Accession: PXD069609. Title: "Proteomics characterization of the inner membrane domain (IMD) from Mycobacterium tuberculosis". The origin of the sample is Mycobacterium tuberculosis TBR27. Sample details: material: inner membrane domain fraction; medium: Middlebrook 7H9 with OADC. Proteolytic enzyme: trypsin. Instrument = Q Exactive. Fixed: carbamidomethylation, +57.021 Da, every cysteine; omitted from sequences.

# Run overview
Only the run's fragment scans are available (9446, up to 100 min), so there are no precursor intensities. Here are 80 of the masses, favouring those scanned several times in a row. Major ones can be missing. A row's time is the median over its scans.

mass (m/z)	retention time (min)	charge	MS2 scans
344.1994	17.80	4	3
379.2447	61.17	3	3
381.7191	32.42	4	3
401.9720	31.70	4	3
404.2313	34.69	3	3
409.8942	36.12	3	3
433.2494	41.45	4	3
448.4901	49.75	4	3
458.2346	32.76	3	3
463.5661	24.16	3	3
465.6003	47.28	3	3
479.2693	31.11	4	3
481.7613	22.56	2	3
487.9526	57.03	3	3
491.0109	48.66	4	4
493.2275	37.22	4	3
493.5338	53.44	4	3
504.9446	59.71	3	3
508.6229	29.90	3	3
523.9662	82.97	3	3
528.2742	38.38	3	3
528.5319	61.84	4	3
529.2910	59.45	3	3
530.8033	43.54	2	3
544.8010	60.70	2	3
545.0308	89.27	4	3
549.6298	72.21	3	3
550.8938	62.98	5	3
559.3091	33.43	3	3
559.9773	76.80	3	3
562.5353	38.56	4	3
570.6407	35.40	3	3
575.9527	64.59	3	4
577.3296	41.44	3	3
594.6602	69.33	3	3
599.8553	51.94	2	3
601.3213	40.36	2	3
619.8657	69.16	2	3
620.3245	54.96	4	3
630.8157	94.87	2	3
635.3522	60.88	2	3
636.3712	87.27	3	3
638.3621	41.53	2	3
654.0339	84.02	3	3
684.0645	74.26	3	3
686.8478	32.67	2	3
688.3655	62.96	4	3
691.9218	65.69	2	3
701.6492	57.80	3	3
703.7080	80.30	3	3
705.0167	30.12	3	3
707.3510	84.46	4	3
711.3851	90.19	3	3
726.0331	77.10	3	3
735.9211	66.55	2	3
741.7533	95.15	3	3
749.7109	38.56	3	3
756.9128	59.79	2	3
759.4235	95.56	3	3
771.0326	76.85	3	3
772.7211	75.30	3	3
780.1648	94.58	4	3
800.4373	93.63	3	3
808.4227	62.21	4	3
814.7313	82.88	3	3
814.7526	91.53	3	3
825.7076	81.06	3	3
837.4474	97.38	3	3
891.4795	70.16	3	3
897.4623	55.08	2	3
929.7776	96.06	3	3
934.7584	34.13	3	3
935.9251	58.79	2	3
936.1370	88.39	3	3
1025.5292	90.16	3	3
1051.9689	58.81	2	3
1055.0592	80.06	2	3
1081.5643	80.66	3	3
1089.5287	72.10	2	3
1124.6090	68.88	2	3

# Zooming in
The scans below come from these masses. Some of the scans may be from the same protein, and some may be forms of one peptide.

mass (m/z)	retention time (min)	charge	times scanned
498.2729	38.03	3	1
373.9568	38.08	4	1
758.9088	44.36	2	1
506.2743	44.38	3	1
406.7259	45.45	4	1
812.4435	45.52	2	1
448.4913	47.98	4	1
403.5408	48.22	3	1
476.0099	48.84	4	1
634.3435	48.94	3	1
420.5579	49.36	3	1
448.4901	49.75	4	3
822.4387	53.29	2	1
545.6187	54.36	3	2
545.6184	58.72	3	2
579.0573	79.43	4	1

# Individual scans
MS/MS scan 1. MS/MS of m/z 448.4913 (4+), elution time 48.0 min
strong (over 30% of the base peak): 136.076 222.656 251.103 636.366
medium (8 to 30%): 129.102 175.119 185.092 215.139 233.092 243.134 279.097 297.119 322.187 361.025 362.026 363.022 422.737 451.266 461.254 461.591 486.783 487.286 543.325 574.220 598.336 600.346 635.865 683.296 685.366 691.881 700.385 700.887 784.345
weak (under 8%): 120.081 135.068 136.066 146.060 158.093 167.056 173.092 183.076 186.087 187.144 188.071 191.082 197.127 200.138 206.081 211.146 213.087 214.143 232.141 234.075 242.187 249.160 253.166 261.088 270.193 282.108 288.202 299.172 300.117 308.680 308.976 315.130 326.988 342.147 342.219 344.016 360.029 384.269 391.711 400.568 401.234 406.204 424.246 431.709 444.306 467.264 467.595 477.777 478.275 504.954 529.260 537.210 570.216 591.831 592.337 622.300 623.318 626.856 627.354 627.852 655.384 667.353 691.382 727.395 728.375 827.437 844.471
Putative IDs:
- DYIEANLKVEGDLRR [99%]
Explained peaks: 251.10: a2; 222.66: y3 2+; 636.37: y11 2+ isotope; 136.08: immonium Y; 175.12: y1; 635.87: y11 2+; 700.89: y12 2+ isotope; 700.39: y12 2+; 215.14: internal IE-CO; 422.74: y7 2+; 487.29: y8 2+ isotope; 600.35: y10 2+; 486.78: y8 2+; 279.10: b2; 243.13: internal IE; 297.12: internal EAN-H2O; 543.33: y9 2+; 424.25: y11 3+; 627.85: y11-NH3 2+ isotope; 444.31: y3; 315.13: internal EAN; 691.38: y12-H2O 2+; 308.68: y5 2+; 827.44: y7-NH3; 627.35: y11-NH3 2+; 728.38: y6-NH3; 186.09: internal AN; 592.34: y10-NH3 2+ isotope; 261.09: b2-H2O; 591.83: y10-NH3 2+; 158.09: y1-NH3; 242.19: internal LK; 400.57: y10 3+; 844.47: y7; 478.28: y8-NH3 2+; 270.19: internal LR; 406.20: internal YIE; 467.26: y12 3+; 299.17: internal ANL; 214.14: y3-NH3 2+; 504.95: y13 3+; 477.78: y8-H2O 2+; 626.86: y11-H2O 2+

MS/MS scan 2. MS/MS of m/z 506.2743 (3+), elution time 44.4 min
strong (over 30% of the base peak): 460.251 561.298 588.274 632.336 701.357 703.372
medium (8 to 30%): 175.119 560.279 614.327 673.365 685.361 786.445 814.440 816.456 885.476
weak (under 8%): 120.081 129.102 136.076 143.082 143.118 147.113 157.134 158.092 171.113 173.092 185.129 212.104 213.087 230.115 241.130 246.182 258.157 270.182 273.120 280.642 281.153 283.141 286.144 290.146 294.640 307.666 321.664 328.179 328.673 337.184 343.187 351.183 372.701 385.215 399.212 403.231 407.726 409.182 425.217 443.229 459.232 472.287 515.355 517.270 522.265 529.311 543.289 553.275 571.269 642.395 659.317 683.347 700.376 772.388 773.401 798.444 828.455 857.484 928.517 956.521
Putative IDs:
- TRSNEILAATGIDR [99%]
Explained peaks: 588.27: b5; 701.36: b6; 703.37: y7; 561.30: y5; 632.34: y6; 460.25: y4; 175.12: y1; 814.44: b7; 816.46: y8; 685.36: y7-H2O; 560.28: a5; 885.48: b8; 673.37: a6; 786.45: a7; 459.23: b4; 185.13: internal LA; 294.64: b5 2+; 403.23: y3; 273.12: y2-NH3; 307.67: y6-H2O 2+; 157.13: internal LA-CO; 290.15: y2; 956.52: b9; 351.18: b6 2+; 857.48: a8; 798.44: y8-H2O; 343.19: y7-H2O 2+; 241.13: b2-NH3; 385.22: y3-H2O; 158.09: y1-NH3; 230.12: internal ATG; 407.73: b7 2+; 928.52: a9; 683.35: b6-H2O; 143.08: internal AA; 543.29: y5-H2O; 173.09: internal AT; 143.12: internal GI-CO; 212.10: internal ATG-H2O; 399.21: b7-NH3 2+; 258.16: b2; 281.15: y5 2+; 286.14: internal GID; 171.11: internal GI

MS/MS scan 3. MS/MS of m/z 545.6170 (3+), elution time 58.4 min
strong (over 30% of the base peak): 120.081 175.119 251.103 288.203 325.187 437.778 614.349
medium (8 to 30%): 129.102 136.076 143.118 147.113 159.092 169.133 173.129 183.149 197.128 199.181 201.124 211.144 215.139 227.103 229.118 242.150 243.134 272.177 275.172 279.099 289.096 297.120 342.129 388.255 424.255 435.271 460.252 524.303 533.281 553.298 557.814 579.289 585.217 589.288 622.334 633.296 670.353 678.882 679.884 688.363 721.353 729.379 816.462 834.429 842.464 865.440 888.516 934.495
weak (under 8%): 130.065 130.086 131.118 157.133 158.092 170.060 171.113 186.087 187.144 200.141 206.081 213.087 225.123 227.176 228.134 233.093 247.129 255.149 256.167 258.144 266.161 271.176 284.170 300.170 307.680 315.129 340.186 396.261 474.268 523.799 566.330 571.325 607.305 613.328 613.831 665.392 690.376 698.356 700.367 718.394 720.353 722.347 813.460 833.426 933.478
Relative to scan 1, this peptide measures about 156.11 Da lighter. Shared peaks include that scan's b2 and y1. Shifted by that mass, divided by the ion's charge: that scan's y3 to 288.20 (y2 here), y7 to 688.36 (y6 here), y11 2+ to 557.81 (y10 2+ here), y12 2+ to 622.33 (y11 2+ here).
Putative IDs:
- DYIEANLKVEGDLR [99%]
Explained peaks: 251.10: a2; 288.20: y2; 175.12: y1; 688.36: y6; 136.08: immonium Y; 279.10: b2; 816.46: y7; 589.29: y5; 622.33: y11 2+; 460.25: y4; 579.29: b10-H2O 2+; 678.88: y12 2+; 557.81: y10 2+; 670.35: y6-H2O; 297.12: internal EAN-H2O; 315.13: internal EAN; 271.18: y2-NH3; 722.35: b13-NH3 2+; 158.09: y1-NH3; 613.83: y11-NH3 2+; 613.33: y11-H2O 2+

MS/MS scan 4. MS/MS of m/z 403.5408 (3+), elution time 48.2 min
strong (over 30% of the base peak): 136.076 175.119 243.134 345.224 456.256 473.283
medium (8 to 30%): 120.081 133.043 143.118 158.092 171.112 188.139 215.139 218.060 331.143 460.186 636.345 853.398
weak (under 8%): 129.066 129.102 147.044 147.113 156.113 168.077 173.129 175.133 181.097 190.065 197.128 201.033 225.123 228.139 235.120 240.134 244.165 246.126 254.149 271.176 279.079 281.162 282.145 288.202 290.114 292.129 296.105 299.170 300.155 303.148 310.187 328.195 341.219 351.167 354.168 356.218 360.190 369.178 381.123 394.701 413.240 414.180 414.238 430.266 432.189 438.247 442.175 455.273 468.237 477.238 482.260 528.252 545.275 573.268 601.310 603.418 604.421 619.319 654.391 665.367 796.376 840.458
Putative IDs:
- IEIGCYQGLR [99%]
Explained peaks: 136.08: immonium Y; 345.22: y3; 456.26: y4-NH3; 175.12: y1; 243.13: b2; 473.28: y4; 215.14: a2; 158.09: y1-NH3; 331.14: internal IGC; 853.40: y7; 636.35: y5; 143.12: internal IG-CO; 133.04: immonium C(cam); 218.06: internal GC; 171.11: internal IG; 460.19: internal EIGC; 356.22: b3; 455.27: y4-H2O; 288.20: y2; 413.24: b4; 299.17: internal QGL; 328.20: y3-NH3; 573.27: b5; 271.18: y2-NH3; 619.32: y5-NH3; 545.28: a5; 292.13: internal YQ; 225.12: b2-H2O; 300.16: internal EIG; 381.12: internal GCY; 282.15: internal EIG-H2O; 190.07: internal GC-CO; 796.38: y6; 414.24: b4 isotope

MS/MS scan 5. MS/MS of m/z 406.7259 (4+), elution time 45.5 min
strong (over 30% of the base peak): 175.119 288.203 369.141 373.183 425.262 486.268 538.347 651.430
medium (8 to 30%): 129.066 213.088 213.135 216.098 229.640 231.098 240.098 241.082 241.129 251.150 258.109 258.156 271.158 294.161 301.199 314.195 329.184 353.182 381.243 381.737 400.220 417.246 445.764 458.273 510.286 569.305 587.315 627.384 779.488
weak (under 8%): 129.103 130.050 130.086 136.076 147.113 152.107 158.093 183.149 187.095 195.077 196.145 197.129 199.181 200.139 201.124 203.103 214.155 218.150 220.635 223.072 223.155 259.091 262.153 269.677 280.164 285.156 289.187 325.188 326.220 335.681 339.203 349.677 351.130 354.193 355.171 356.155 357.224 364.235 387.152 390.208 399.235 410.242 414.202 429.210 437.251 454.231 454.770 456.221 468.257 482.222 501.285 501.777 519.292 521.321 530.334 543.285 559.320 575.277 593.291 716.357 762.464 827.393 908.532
Putative IDs:
- TRDLTEEQLIHLR [99%]
Explained peaks: 425.26: y3; 373.18: b3; 538.35: y4; 486.27: b4; 651.43: y5; 288.20: y2; 175.12: y1; 369.14: internal EEQ-H2O; 381.74: y6-NH3 2+; 569.31: b5-H2O; 458.27: a4; 213.14: y3 2+; 241.08: internal EE-H2O; 240.10: internal EQ-H2O; 445.76: y7-H2O 2+; 241.13: b2-NH3; 251.15: internal IH; 231.10: internal TE; 779.49: y6; 510.29: y8-H2O 2+; 587.32: b5; 294.16: b5 2+; 258.11: internal EQ; 258.16: b2; 213.09: internal TE-H2O; 269.68: y4 2+; 203.10: internal TE-CO; 559.32: a5; 364.24: internal LIH; 355.17: b3-H2O; 223.16: internal IH-CO; 387.15: internal EEQ; 762.46: y6-NH3; 908.53: y7; 326.22: y5 2+; 285.16: b5-H2O 2+; 187.10: b3 2+; 716.36: b6; 356.16: b3-NH3; 468.26: b4-H2O; 454.77: y7 2+; 414.20: b7-H2O 2+; 827.39: b7-H2O; 519.29: y8 2+; 521.32: y4-NH3; 349.68: b6-H2O 2+; 158.09: y1-NH3; 259.09: internal EE

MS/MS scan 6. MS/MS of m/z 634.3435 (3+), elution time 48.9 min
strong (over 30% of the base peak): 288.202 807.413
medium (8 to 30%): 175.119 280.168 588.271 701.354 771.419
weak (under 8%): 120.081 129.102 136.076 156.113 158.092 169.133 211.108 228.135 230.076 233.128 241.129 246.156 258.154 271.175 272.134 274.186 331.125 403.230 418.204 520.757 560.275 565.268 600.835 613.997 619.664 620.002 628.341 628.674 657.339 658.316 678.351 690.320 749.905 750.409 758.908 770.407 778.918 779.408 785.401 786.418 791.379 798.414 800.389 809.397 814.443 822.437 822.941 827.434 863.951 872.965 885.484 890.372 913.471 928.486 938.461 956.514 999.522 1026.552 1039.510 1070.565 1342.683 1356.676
Compared with scan 2, this peptide measures about 384.21 Da heavier. Shared peaks include that scan's b2, b5, b6, b7, b8, b9 and y1.
Putative IDs:
- TRSNEILAATGIDRDLR [99%]
Explained peaks: 288.20: y2; 807.41: b15 2+; 175.12: y1; 280.17: y4 2+; 701.35: b6; 588.27: b5; 822.94: y15 2+ isotope; 822.44: y15 2+; 1342.68: b13; 628.67: prec-NH3 3+; 241.13: b2-NH3; 814.44: b7; 271.18: y2-NH3; 272.13: internal DR; 885.48: b8; 928.49: y8-NH3; 827.43: y7-NH3; 798.41: b15-H2O 2+; 750.41: b14 2+ isotope; 779.41: y14 2+ isotope; 956.51: b9; 258.15: b2; 749.91: b14 2+; 657.34: y5-NH3; 1070.57: y10-NH3; 600.84: y11 2+; 158.09: y1-NH3; 331.13: internal SNE; 999.52: y9-NH3; 770.41: y6-NH3; 863.95: b16 2+; 628.34: prec-H2O 3+; 778.92: y14 2+; 560.28: a5; 403.23: y3

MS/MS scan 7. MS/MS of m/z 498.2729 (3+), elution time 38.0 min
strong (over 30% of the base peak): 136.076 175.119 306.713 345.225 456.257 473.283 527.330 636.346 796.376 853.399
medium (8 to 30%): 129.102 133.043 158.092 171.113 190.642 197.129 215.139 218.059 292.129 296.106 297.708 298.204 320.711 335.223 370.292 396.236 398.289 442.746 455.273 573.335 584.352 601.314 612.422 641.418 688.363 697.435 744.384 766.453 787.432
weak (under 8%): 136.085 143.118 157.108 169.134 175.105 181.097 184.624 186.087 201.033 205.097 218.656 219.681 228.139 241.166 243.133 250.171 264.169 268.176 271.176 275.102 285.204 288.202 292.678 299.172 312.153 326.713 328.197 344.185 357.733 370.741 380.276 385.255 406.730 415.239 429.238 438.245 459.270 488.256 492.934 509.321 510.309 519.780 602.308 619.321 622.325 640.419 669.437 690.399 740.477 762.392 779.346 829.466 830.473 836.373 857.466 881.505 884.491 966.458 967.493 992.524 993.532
Compared with scan 4, this peptide measures about 284.20 Da heavier. The peaks in common include that scan's y1, y2, y3, y4, y5, y6 and y7. Shifted by that mass: scan 4's b2 to 527.33 (b4 here), b3 to 640.42 (b5 here), b4 to 697.44 (b6 here), b5 to 857.47 (b7 here).
Putative IDs:
- RKIEIGCYQGLR [99%]
Explained peaks: 636.35: y5; 345.23: y3; 473.28: y4; 853.40: y7; 527.33: b4; 136.08: immonium Y; 175.12: y1; 796.38: y6; 456.26: y4-NH3; 697.44: b6; 158.09: y1-NH3; 133.04: immonium C(cam); 218.06: internal GC; 398.29: b3; 612.42: a5; 455.27: y4-H2O; 292.13: internal YQ; 320.71: b5 2+; 215.14: internal IE-CO; 370.29: a3; 171.11: internal IG; 190.64: b3-H2O 2+; 857.47: b7; 640.42: b5; 619.32: y5-NH3; 509.32: b4-H2O; 285.20: b2; 836.37: y7-NH3; 779.35: y6-NH3; 157.11: y1-H2O; 669.44: a6; 830.47: a7 isotope; 328.20: y3-NH3; 829.47: a7; 243.13: internal IE; 143.12: internal IG-CO; 429.24: b7 2+; 299.17: internal QGL; 268.18: b2-NH3; 186.09: internal QG; 288.20: y2; 271.18: y2-NH3; 380.28: b3-H2O; 264.17: b4 2+

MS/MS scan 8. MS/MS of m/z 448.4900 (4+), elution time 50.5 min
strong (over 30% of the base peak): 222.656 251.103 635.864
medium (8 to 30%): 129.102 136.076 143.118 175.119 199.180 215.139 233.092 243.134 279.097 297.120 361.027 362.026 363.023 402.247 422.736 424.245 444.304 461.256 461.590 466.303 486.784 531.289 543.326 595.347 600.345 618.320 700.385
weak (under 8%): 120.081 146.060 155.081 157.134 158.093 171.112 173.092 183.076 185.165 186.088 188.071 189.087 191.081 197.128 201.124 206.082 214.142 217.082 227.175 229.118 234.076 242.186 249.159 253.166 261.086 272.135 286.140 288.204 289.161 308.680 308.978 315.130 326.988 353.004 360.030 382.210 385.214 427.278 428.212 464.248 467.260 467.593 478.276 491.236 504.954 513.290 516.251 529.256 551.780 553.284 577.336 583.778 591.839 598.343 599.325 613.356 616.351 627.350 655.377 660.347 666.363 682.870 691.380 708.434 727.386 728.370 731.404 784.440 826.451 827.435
Same precursor as scan 1, but 3 min later. Recurring here: scan 1's y8 2+, y9 2+, y10 2+, y11 2+, y11 3+, y12 2+, y12 3+ and y13 3+.
Putative IDs:
- DYIEANLKVEGDLRR [99%]
Explained peaks: 251.10: a2; 222.66: y3 2+; 635.86: y11 2+; 175.12: y1; 136.08: immonium Y; 215.14: internal IE-CO; 700.39: y12 2+; 486.78: y8 2+; 422.74: y7 2+; 543.33: y9 2+; 243.13: internal IE; 279.10: b2; 600.35: y10 2+; 297.12: internal EAN-H2O; 424.25: y11 3+; 444.30: y3; 308.68: y5 2+; 691.38: y12-H2O 2+; 627.35: y11-NH3 2+; 186.09: internal AN; 591.84: y10-NH3 2+; 827.44: y7-NH3; 201.12: internal VE-CO; 315.13: internal EAN; 286.14: internal VEG; 261.09: b2-H2O; 467.59: y12 3+ isotope; 504.95: y13 3+; 158.09: y1-NH3; 728.37: y6-NH3; 467.26: y12 3+; 229.12: internal VE; 598.34: y5-H2O; 616.35: y5; 242.19: internal LK; 385.21: internal DLR; 428.21: internal IEAN; 427.28: y3-NH3; 826.45: y7-H2O; 599.33: y5-NH3; 727.39: y6-H2O; 214.14: y3-NH3 2+

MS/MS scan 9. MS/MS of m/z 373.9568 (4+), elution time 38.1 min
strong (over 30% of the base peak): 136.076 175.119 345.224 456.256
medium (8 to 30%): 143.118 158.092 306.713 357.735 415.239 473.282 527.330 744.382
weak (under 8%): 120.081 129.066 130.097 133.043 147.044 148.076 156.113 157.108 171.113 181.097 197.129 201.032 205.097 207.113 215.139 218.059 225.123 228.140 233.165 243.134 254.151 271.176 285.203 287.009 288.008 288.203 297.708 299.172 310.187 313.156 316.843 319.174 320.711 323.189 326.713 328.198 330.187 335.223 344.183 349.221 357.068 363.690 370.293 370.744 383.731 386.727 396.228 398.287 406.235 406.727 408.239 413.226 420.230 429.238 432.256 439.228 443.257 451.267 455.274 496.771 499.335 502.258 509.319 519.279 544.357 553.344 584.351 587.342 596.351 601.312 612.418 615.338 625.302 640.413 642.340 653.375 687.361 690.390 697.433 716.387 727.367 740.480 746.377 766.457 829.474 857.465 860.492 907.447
Same neutral mass as scan 7, at another charge and at about the same time. Recurring here: that scan's b5 2+, b6, b7, b7 2+, y1, y2, y3 and y4.
Putative IDs:
- RKIEIGCYQGLR [99%]
Explained peaks: 136.08: immonium Y; 345.22: y3; 456.26: y4-NH3; 175.12: y1; 158.09: y1-NH3; 527.33: b4; 473.28: y4; 143.12: internal IG-CO; 288.20: y2; 429.24: b7 2+; 133.04: immonium C(cam); 697.43: b6; 171.11: internal IG; 328.20: y3-NH3; 320.71: b5 2+; 215.14: internal IE-CO; 640.41: b5; 857.47: b7; 271.18: y2-NH3; 349.22: b6 2+; 218.06: internal GC; 243.13: internal IE; 612.42: a5; 398.29: b3; 420.23: b7-H2O 2+; 370.29: a3; 499.34: a4; 157.11: y1-H2O; 285.20: b2; 455.27: y4-H2O; 299.17: internal QGL; 502.26: b8-NH3 2+; 509.32: b4-H2O; 225.12: internal IE-H2O; 829.47: a7

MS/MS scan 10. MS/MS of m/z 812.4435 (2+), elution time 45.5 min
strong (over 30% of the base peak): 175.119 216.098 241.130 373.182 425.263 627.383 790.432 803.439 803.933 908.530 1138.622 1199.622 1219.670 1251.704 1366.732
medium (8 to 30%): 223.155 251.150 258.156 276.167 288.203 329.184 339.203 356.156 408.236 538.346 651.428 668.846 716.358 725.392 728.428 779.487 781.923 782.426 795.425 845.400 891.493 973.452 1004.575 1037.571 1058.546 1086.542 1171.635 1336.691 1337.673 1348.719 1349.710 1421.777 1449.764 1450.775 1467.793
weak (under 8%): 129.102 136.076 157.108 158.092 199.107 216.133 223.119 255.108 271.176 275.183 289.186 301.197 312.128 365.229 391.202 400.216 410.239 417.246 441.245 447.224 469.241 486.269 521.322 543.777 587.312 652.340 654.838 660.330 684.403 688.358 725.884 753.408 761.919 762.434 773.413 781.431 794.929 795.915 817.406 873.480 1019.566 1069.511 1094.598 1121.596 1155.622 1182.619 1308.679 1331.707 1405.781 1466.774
The same neutral mass as scan 5, in a different charge state and at about the same time. The peaks in common include that scan's b6, y1, y2, y3, y4, y5, y6 and y7.
Putative IDs:
- TRDLTEEQLIHLR [99%]
Explained peaks: 803.93: prec-NH3 2+; 175.12: y1; 1199.62: b10; 1366.73: y11; 373.18: b3; 425.26: y3; 908.53: y7; 1251.70: y10; 241.13: b2-NH3; 1138.62: y9; 803.44: prec-H2O 2+; 668.85: b11 2+; 779.49: y6; 845.40: b7; 1086.54: b9; 408.24: y3-NH3; 356.16: b3-NH3; 288.20: y2; 1037.57: y8; 258.16: b2; 1450.78: b12 isotope; 1449.76: b12; 716.36: b6; 1171.64: a10; 251.15: internal IH; 1421.78: a12; 1336.69: b11; 538.35: y4; 651.43: y5; 1349.71: y11-NH3; 1058.55: a9; 725.39: b12 2+; 973.45: b8; 1337.67: b11 isotope; 223.16: internal IH-CO; 1348.72: y11-H2O; 688.36: a6; 753.41: y12-NH3 2+; 158.09: y1-NH3; 271.18: y2-NH3; 587.31: b5; 725.88: b12 2+ isotope; 469.24: b4-NH3; 157.11: y1-H2O; 486.27: b4; 817.41: a7; 1019.57: y8-H2O; 761.92: y12 2+; 543.78: b9 2+; 1308.68: a11; 660.33: b11-NH3 2+; 1121.60: y9-NH3; 521.32: y4-NH3; 1069.51: b9-NH3

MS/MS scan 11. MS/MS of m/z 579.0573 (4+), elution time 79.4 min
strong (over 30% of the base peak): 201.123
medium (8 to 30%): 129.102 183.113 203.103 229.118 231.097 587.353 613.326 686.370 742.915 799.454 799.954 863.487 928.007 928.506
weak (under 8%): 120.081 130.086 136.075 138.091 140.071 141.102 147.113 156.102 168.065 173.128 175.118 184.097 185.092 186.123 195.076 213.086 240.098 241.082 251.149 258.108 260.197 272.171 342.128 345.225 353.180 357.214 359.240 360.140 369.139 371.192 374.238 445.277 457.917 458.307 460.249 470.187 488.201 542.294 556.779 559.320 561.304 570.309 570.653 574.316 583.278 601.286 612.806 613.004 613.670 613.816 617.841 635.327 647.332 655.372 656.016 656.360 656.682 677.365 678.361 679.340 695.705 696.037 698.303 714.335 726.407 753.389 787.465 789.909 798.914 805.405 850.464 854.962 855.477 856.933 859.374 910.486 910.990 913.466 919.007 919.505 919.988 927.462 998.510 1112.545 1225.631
Putative IDs:
- DLTEEQLIHLRDYIEANLK [99%]
Explained peaks: 201.12: a2; 203.10: internal TE-CO; 686.37: y11 2+; 231.10: internal TE; 928.51: y15 2+ isotope; 229.12: b2; 742.92: y12 2+; 799.95: y13 2+ isotope; 799.45: y13 2+; 928.01: y15 2+; 863.49: y14 2+; 129.10: y1-H2O; 617.84: y10 2+; 147.11: y1; 213.09: internal TE-H2O; 445.28: y4; 574.32: y5; 240.10: internal EQ-H2O; 457.92: y11 3+; 360.14: internal TEE; 260.20: y2; 258.11: internal EQ; 130.09: y1-NH3; 850.46: y7; 561.30: y9 2+; 647.33: b16 3+; 353.18: internal EQL-H2O; 919.01: y15-H2O 2+; 488.20: internal TEEQ; 374.24: y3; 698.30: b6-H2O; 342.13: internal TEE-H2O; 371.19: internal EQL; 677.37: y11-H2O 2+; 695.71: y17 3+; 357.21: y3-NH3; 251.15: internal IH; 136.08: immonium Y

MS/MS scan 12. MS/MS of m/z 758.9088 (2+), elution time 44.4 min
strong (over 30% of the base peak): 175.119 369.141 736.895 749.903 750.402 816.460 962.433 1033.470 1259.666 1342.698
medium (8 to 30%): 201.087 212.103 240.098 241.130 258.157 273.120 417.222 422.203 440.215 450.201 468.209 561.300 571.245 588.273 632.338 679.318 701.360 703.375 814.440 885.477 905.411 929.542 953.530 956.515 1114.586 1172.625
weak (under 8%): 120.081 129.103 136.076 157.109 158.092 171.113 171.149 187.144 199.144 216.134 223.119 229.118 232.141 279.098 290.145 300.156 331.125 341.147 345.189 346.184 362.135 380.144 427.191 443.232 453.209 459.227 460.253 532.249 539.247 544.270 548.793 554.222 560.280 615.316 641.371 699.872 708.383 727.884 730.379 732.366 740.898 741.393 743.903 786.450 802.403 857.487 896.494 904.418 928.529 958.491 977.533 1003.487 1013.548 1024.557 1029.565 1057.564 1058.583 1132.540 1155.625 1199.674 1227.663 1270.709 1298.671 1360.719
The same neutral mass as scan 2, at another charge and at about the same time. The peaks in common include scan 2's b9, y1, y2, y4, y5, y6, y7 and y8.
Putative IDs:
- TRSNEILAATGIDR [99%]
Explained peaks: 175.12: y1; 1342.70: b13; 750.40: prec-NH3 2+; 749.90: prec-H2O 2+; 816.46: y8; 1259.67: y12; 929.54: y9; 241.13: b2-NH3; 703.38: y7; 588.27: b5; 632.34: y6; 885.48: b8; 273.12: y2-NH3; 258.16: b2; 814.44: b7; 561.30: y5; 956.52: b9; 571.25: b5-NH3; 1114.59: b11; 701.36: b6; 1172.63: y11; 1058.58: y10; 460.25: y4; 158.09: y1-NH3; 331.13: internal SNE; 1227.66: b12; 699.87: y13-NH3 2+; 544.27: y5-NH3; 1057.56: b10; 1199.67: a12; 708.38: y13 2+; 615.32: y6-NH3; 560.28: a5; 928.53: a9; 786.45: a7; 157.11: y1-H2O; 229.12: internal ID; 290.15: y2; 345.19: b3; 857.49: a8; 548.79: b11-H2O 2+; 459.23: b4; 171.11: internal GI; 1029.57: a10
Likely also present: YDTIAGPASPAANLR (2+), giving 279.10: b2; 380.14: b3; 641.37: y6; 896.49: y9; 953.53: y10; 1024.56: y11

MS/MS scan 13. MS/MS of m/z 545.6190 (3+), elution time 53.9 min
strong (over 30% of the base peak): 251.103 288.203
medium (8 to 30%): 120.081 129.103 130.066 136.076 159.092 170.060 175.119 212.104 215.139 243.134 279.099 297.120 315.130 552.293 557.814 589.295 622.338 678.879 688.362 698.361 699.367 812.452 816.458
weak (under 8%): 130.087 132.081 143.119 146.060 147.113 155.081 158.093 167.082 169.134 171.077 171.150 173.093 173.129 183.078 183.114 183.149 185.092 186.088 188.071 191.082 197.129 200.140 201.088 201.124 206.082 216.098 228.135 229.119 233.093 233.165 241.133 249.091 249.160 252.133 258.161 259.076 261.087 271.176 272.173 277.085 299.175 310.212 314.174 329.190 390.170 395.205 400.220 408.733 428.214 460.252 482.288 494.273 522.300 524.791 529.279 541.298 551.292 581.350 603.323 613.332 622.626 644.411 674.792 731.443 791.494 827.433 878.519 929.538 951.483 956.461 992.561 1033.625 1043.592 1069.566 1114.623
Same precursor as scan 3, but 4 min earlier. The peaks in common include that scan's y2, y4, y5, y6, y7, y10 2+, y11 2+ and y12 2+.
Putative IDs:
- DYIEANLKVEGDLR [99%]
Explained peaks: 251.10: a2; 288.20: y2; 688.36: y6; 136.08: immonium Y; 175.12: y1; 279.10: b2; 816.46: y7; 589.30: y5; 622.34: y11 2+; 678.88: y12 2+; 243.13: internal IE; 557.81: y10 2+; 315.13: internal EAN; 297.12: internal EAN-H2O; 215.14: internal IE-CO; 460.25: y4; 428.21: internal IEAN; 201.12: internal VE-CO; 186.09: internal AN; 1114.62: y10; 929.54: y8; 228.14: internal NL; 158.09: y1-NH3; 271.18: y2-NH3; 229.12: internal VE; 400.22: y7-NH3 2+; 408.73: y7 2+; 299.18: internal ANL; 201.09: internal EA; 261.09: b2-H2O; 183.08: internal EA-H2O; 200.14: internal NL-CO; 1043.59: y9; 173.09: internal EA-CO; 522.30: y9 2+; 613.33: y11-H2O 2+; 314.17: internal IEA
Likely also present: M[Oxidation]EIFGVGYR (2+), giving 277.09: b2; 390.17: b3; 395.21: y3; 494.27: y4; 551.29: y5; 698.36: y6

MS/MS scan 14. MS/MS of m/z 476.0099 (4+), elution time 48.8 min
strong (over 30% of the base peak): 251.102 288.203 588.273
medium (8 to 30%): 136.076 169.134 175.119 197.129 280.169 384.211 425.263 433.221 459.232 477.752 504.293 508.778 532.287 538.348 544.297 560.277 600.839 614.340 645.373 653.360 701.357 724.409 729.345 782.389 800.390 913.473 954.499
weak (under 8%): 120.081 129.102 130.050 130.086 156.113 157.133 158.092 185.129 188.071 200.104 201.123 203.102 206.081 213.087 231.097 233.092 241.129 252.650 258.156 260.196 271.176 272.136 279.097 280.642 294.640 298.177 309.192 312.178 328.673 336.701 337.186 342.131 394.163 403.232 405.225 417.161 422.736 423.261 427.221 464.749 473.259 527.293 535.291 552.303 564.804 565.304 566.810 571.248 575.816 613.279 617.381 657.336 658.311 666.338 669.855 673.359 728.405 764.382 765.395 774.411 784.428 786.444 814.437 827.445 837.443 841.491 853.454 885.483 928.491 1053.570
The same neutral mass as scan 6, in a different charge state and at about the same time. Recurring here: scan 6's b6, b7, b8, y1, y2, y3, y4 2+ and y11 2+.
Putative IDs:
- TRSNEILAATGIDRDLR [99%]
Explained peaks: 288.20: y2; 588.27: b5; 544.30: y10 2+; 701.36: b6; 600.84: y11 2+; 175.12: y1; 560.28: a5; 508.78: y9 2+; 459.23: b4; 614.34: b12 2+; 280.17: y4 2+; 185.13: internal LA; 157.13: internal LA-CO; 657.34: y5-NH3; 673.36: a6; 241.13: b2-NH3; 473.26: y8 2+; 814.44: b7; 827.45: y7-NH3; 271.18: y2-NH3; 272.14: internal DR; 294.64: b5 2+; 535.29: y10-H2O 2+; 258.16: b2; 422.74: y7 2+; 328.67: y5-H2O 2+; 403.23: y3; 571.25: b5-NH3; 928.49: y8-NH3; 464.75: y8-NH3 2+; 786.44: a7; 158.09: y1-NH3; 885.48: b8
Likely also present: DYPVTEADILHR (3+), giving 279.10: b2; 312.18: y2; 425.26: y3; 538.35: y4; 724.41: y6; 853.45: y7; 954.50: y8; 1053.57: y9

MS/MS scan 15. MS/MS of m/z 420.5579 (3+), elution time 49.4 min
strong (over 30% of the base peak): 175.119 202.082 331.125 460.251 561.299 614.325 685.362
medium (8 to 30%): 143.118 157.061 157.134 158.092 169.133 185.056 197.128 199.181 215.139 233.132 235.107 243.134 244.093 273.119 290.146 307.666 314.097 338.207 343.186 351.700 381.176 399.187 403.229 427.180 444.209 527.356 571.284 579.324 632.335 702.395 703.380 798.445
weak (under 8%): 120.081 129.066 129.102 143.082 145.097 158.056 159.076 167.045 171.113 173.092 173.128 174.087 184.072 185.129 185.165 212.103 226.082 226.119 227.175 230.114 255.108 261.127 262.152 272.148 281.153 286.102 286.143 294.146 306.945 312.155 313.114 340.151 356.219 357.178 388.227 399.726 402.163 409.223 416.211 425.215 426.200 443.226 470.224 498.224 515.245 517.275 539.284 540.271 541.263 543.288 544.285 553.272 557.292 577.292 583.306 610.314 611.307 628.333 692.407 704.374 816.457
Relative to scan 2, this peptide measures about 257.15 Da lighter. Recurring here: scan 2's y1, y2, y3, y4, y5, y5 2+, y6 and y8. Shifted by that mass: scan 2's b4 to 202.08 (b2 here), b5 to 331.13 (b3 here), b6 to 444.21 (b4 here), b7 to 557.29 (b5 here), b8 to 628.33 (b6 here).
Putative IDs:
- SNEILAATGIDR [99%]
Explained peaks: 460.25: y4; 175.12: y1; 561.30: y5; 685.36: y7-H2O; 331.13: b3; 614.33: y6-H2O; 202.08: b2; 290.15: y2; 403.23: y3; 215.14: internal EI-CO; 632.34: y6; 307.67: y6-H2O 2+; 798.45: y8-H2O; 185.06: b2-NH3; 273.12: y2-NH3; 444.21: b4; 314.10: b3-NH3; 143.12: internal GI-CO; 243.13: internal EI; 427.18: b4-NH3; 244.09: internal NE; 199.18: internal IL-CO; 343.19: y7-H2O 2+; 157.13: internal LA-CO; 338.21: internal EIL-H2O; 158.09: y1-NH3; 185.13: internal LA; 357.18: internal NEI; 227.18: internal IL; 399.73: y8-H2O 2+; 443.23: y4-NH3; 281.15: y5 2+; 628.33: b6; 159.08: internal TG; 543.29: y5-H2O; 557.29: b5; 143.08: internal AA; 611.31: b6-NH3; 540.27: b5-NH3; 286.14: internal GID; 426.20: b4-H2O; 171.11: internal GI; 816.46: y8; 313.11: b3-H2O; 174.09: a2; 173.09: internal AT; 226.08: internal NE-H2O; 145.10: internal AT-CO; 212.10: internal ATG-H2O; 610.31: b6-H2O; 230.11: internal ATG; 184.07: b2-H2O; 356.22: internal EIL; 539.28: b5-H2O; 544.29: y5-H2O isotope; 272.15: y5-H2O 2+; 416.21: a4

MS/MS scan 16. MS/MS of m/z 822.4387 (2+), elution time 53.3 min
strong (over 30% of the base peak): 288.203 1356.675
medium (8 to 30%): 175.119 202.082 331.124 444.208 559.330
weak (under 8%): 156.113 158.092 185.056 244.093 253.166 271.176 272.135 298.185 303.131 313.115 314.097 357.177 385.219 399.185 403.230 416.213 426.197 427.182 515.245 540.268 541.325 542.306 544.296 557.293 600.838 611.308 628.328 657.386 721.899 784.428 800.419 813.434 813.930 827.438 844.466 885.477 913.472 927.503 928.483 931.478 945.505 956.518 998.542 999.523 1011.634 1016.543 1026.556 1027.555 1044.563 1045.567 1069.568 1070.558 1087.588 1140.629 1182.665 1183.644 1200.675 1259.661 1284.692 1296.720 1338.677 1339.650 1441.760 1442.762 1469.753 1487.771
Relative to scan 6, the neutral mass is about 257.15 Da lighter. The peaks in common include that scan's y1, y2, y3 and y11 2+. Moved by the same mass: that scan's b5 to 331.12 (b3 here), b6 to 444.21 (b4 here), b7 to 557.29 (b5 here), b8 to 628.33 (b6 here).
Putative IDs:
- SNEILAATGIDRDLR [99%]
Explained peaks: 288.20: y2; 1356.68: b13; 331.12: b3; 175.12: y1; 202.08: b2; 559.33: y4; 444.21: b4; 1070.56: y10-NH3; 813.93: prec-NH3 2+; 1183.64: y11-NH3; 999.52: y9-NH3; 928.48: y8-NH3; 657.39: y12 2+; 403.23: y3; 813.43: prec-H2O 2+; 271.18: y2-NH3; 314.10: b3-NH3; 827.44: y7-NH3; 272.14: internal DR; 185.06: b2-NH3; 427.18: b4-NH3; 800.42: b8; 557.29: b5; 1087.59: y10; 1469.75: b14; 542.31: y4-NH3; 1339.65: b13-NH3; 1069.57: y10-H2O; 541.33: y4-H2O; 416.21: a4; 1200.68: y11; 158.09: y1-NH3; 600.84: y11 2+; 1016.54: y9; 721.90: y13 2+; 1442.76: a14 isotope; 628.33: b6; 244.09: internal NE; 945.51: y8; 927.50: y8-H2O; 1441.76: a14; 426.20: b4-H2O; 1182.67: y11-H2O; 544.30: y10 2+; 357.18: internal NEI; 998.54: y9-H2O; 1296.72: y12-NH3; 385.22: y3-H2O; 844.47: y7; 313.12: b3-H2O; 611.31: b6-NH3; 303.13: a3; 540.27: b5-NH3

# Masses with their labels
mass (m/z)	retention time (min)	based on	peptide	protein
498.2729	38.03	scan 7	RKIEIGCYQGLR	rpsM
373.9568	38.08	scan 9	RKIEIGCYQGLR	rpsM
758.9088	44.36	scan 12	TRSNEILAATGIDR	rpsM
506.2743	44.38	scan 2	TRSNEILAATGIDR	rpsM
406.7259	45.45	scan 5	TRDLTEEQLIHLR	rpsM
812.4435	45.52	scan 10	TRDLTEEQLIHLR	rpsM
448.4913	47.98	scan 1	DYIEANLKVEGDLRR	rpsM
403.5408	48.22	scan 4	IEIGCYQGLR	rpsM
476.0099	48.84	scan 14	TRSNEILAATGIDRDLR	rpsM
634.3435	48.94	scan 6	TRSNEILAATGIDRDLR	rpsM
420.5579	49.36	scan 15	SNEILAATGIDR	rpsM
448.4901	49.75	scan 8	DYIEANLKVEGDLRR	rpsM
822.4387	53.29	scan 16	SNEILAATGIDRDLR	rpsM
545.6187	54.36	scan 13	DYIEANLKVEGDLR	rpsM
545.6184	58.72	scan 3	DYIEANLKVEGDLR	rpsM
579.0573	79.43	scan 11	DLTEEQLIHLRDYIEANLK	rpsM

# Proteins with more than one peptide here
- Scans 1, 2, 3, 4, 5, 6, 7, 8, 9, 10, 11, 12, 13, 14, 15 and 16: 10 peptides of Small ribosomal subunit protein uS13 (rpsM, P9WH61). These scans cover residues 28-72 and 80-91 of its 124 residues.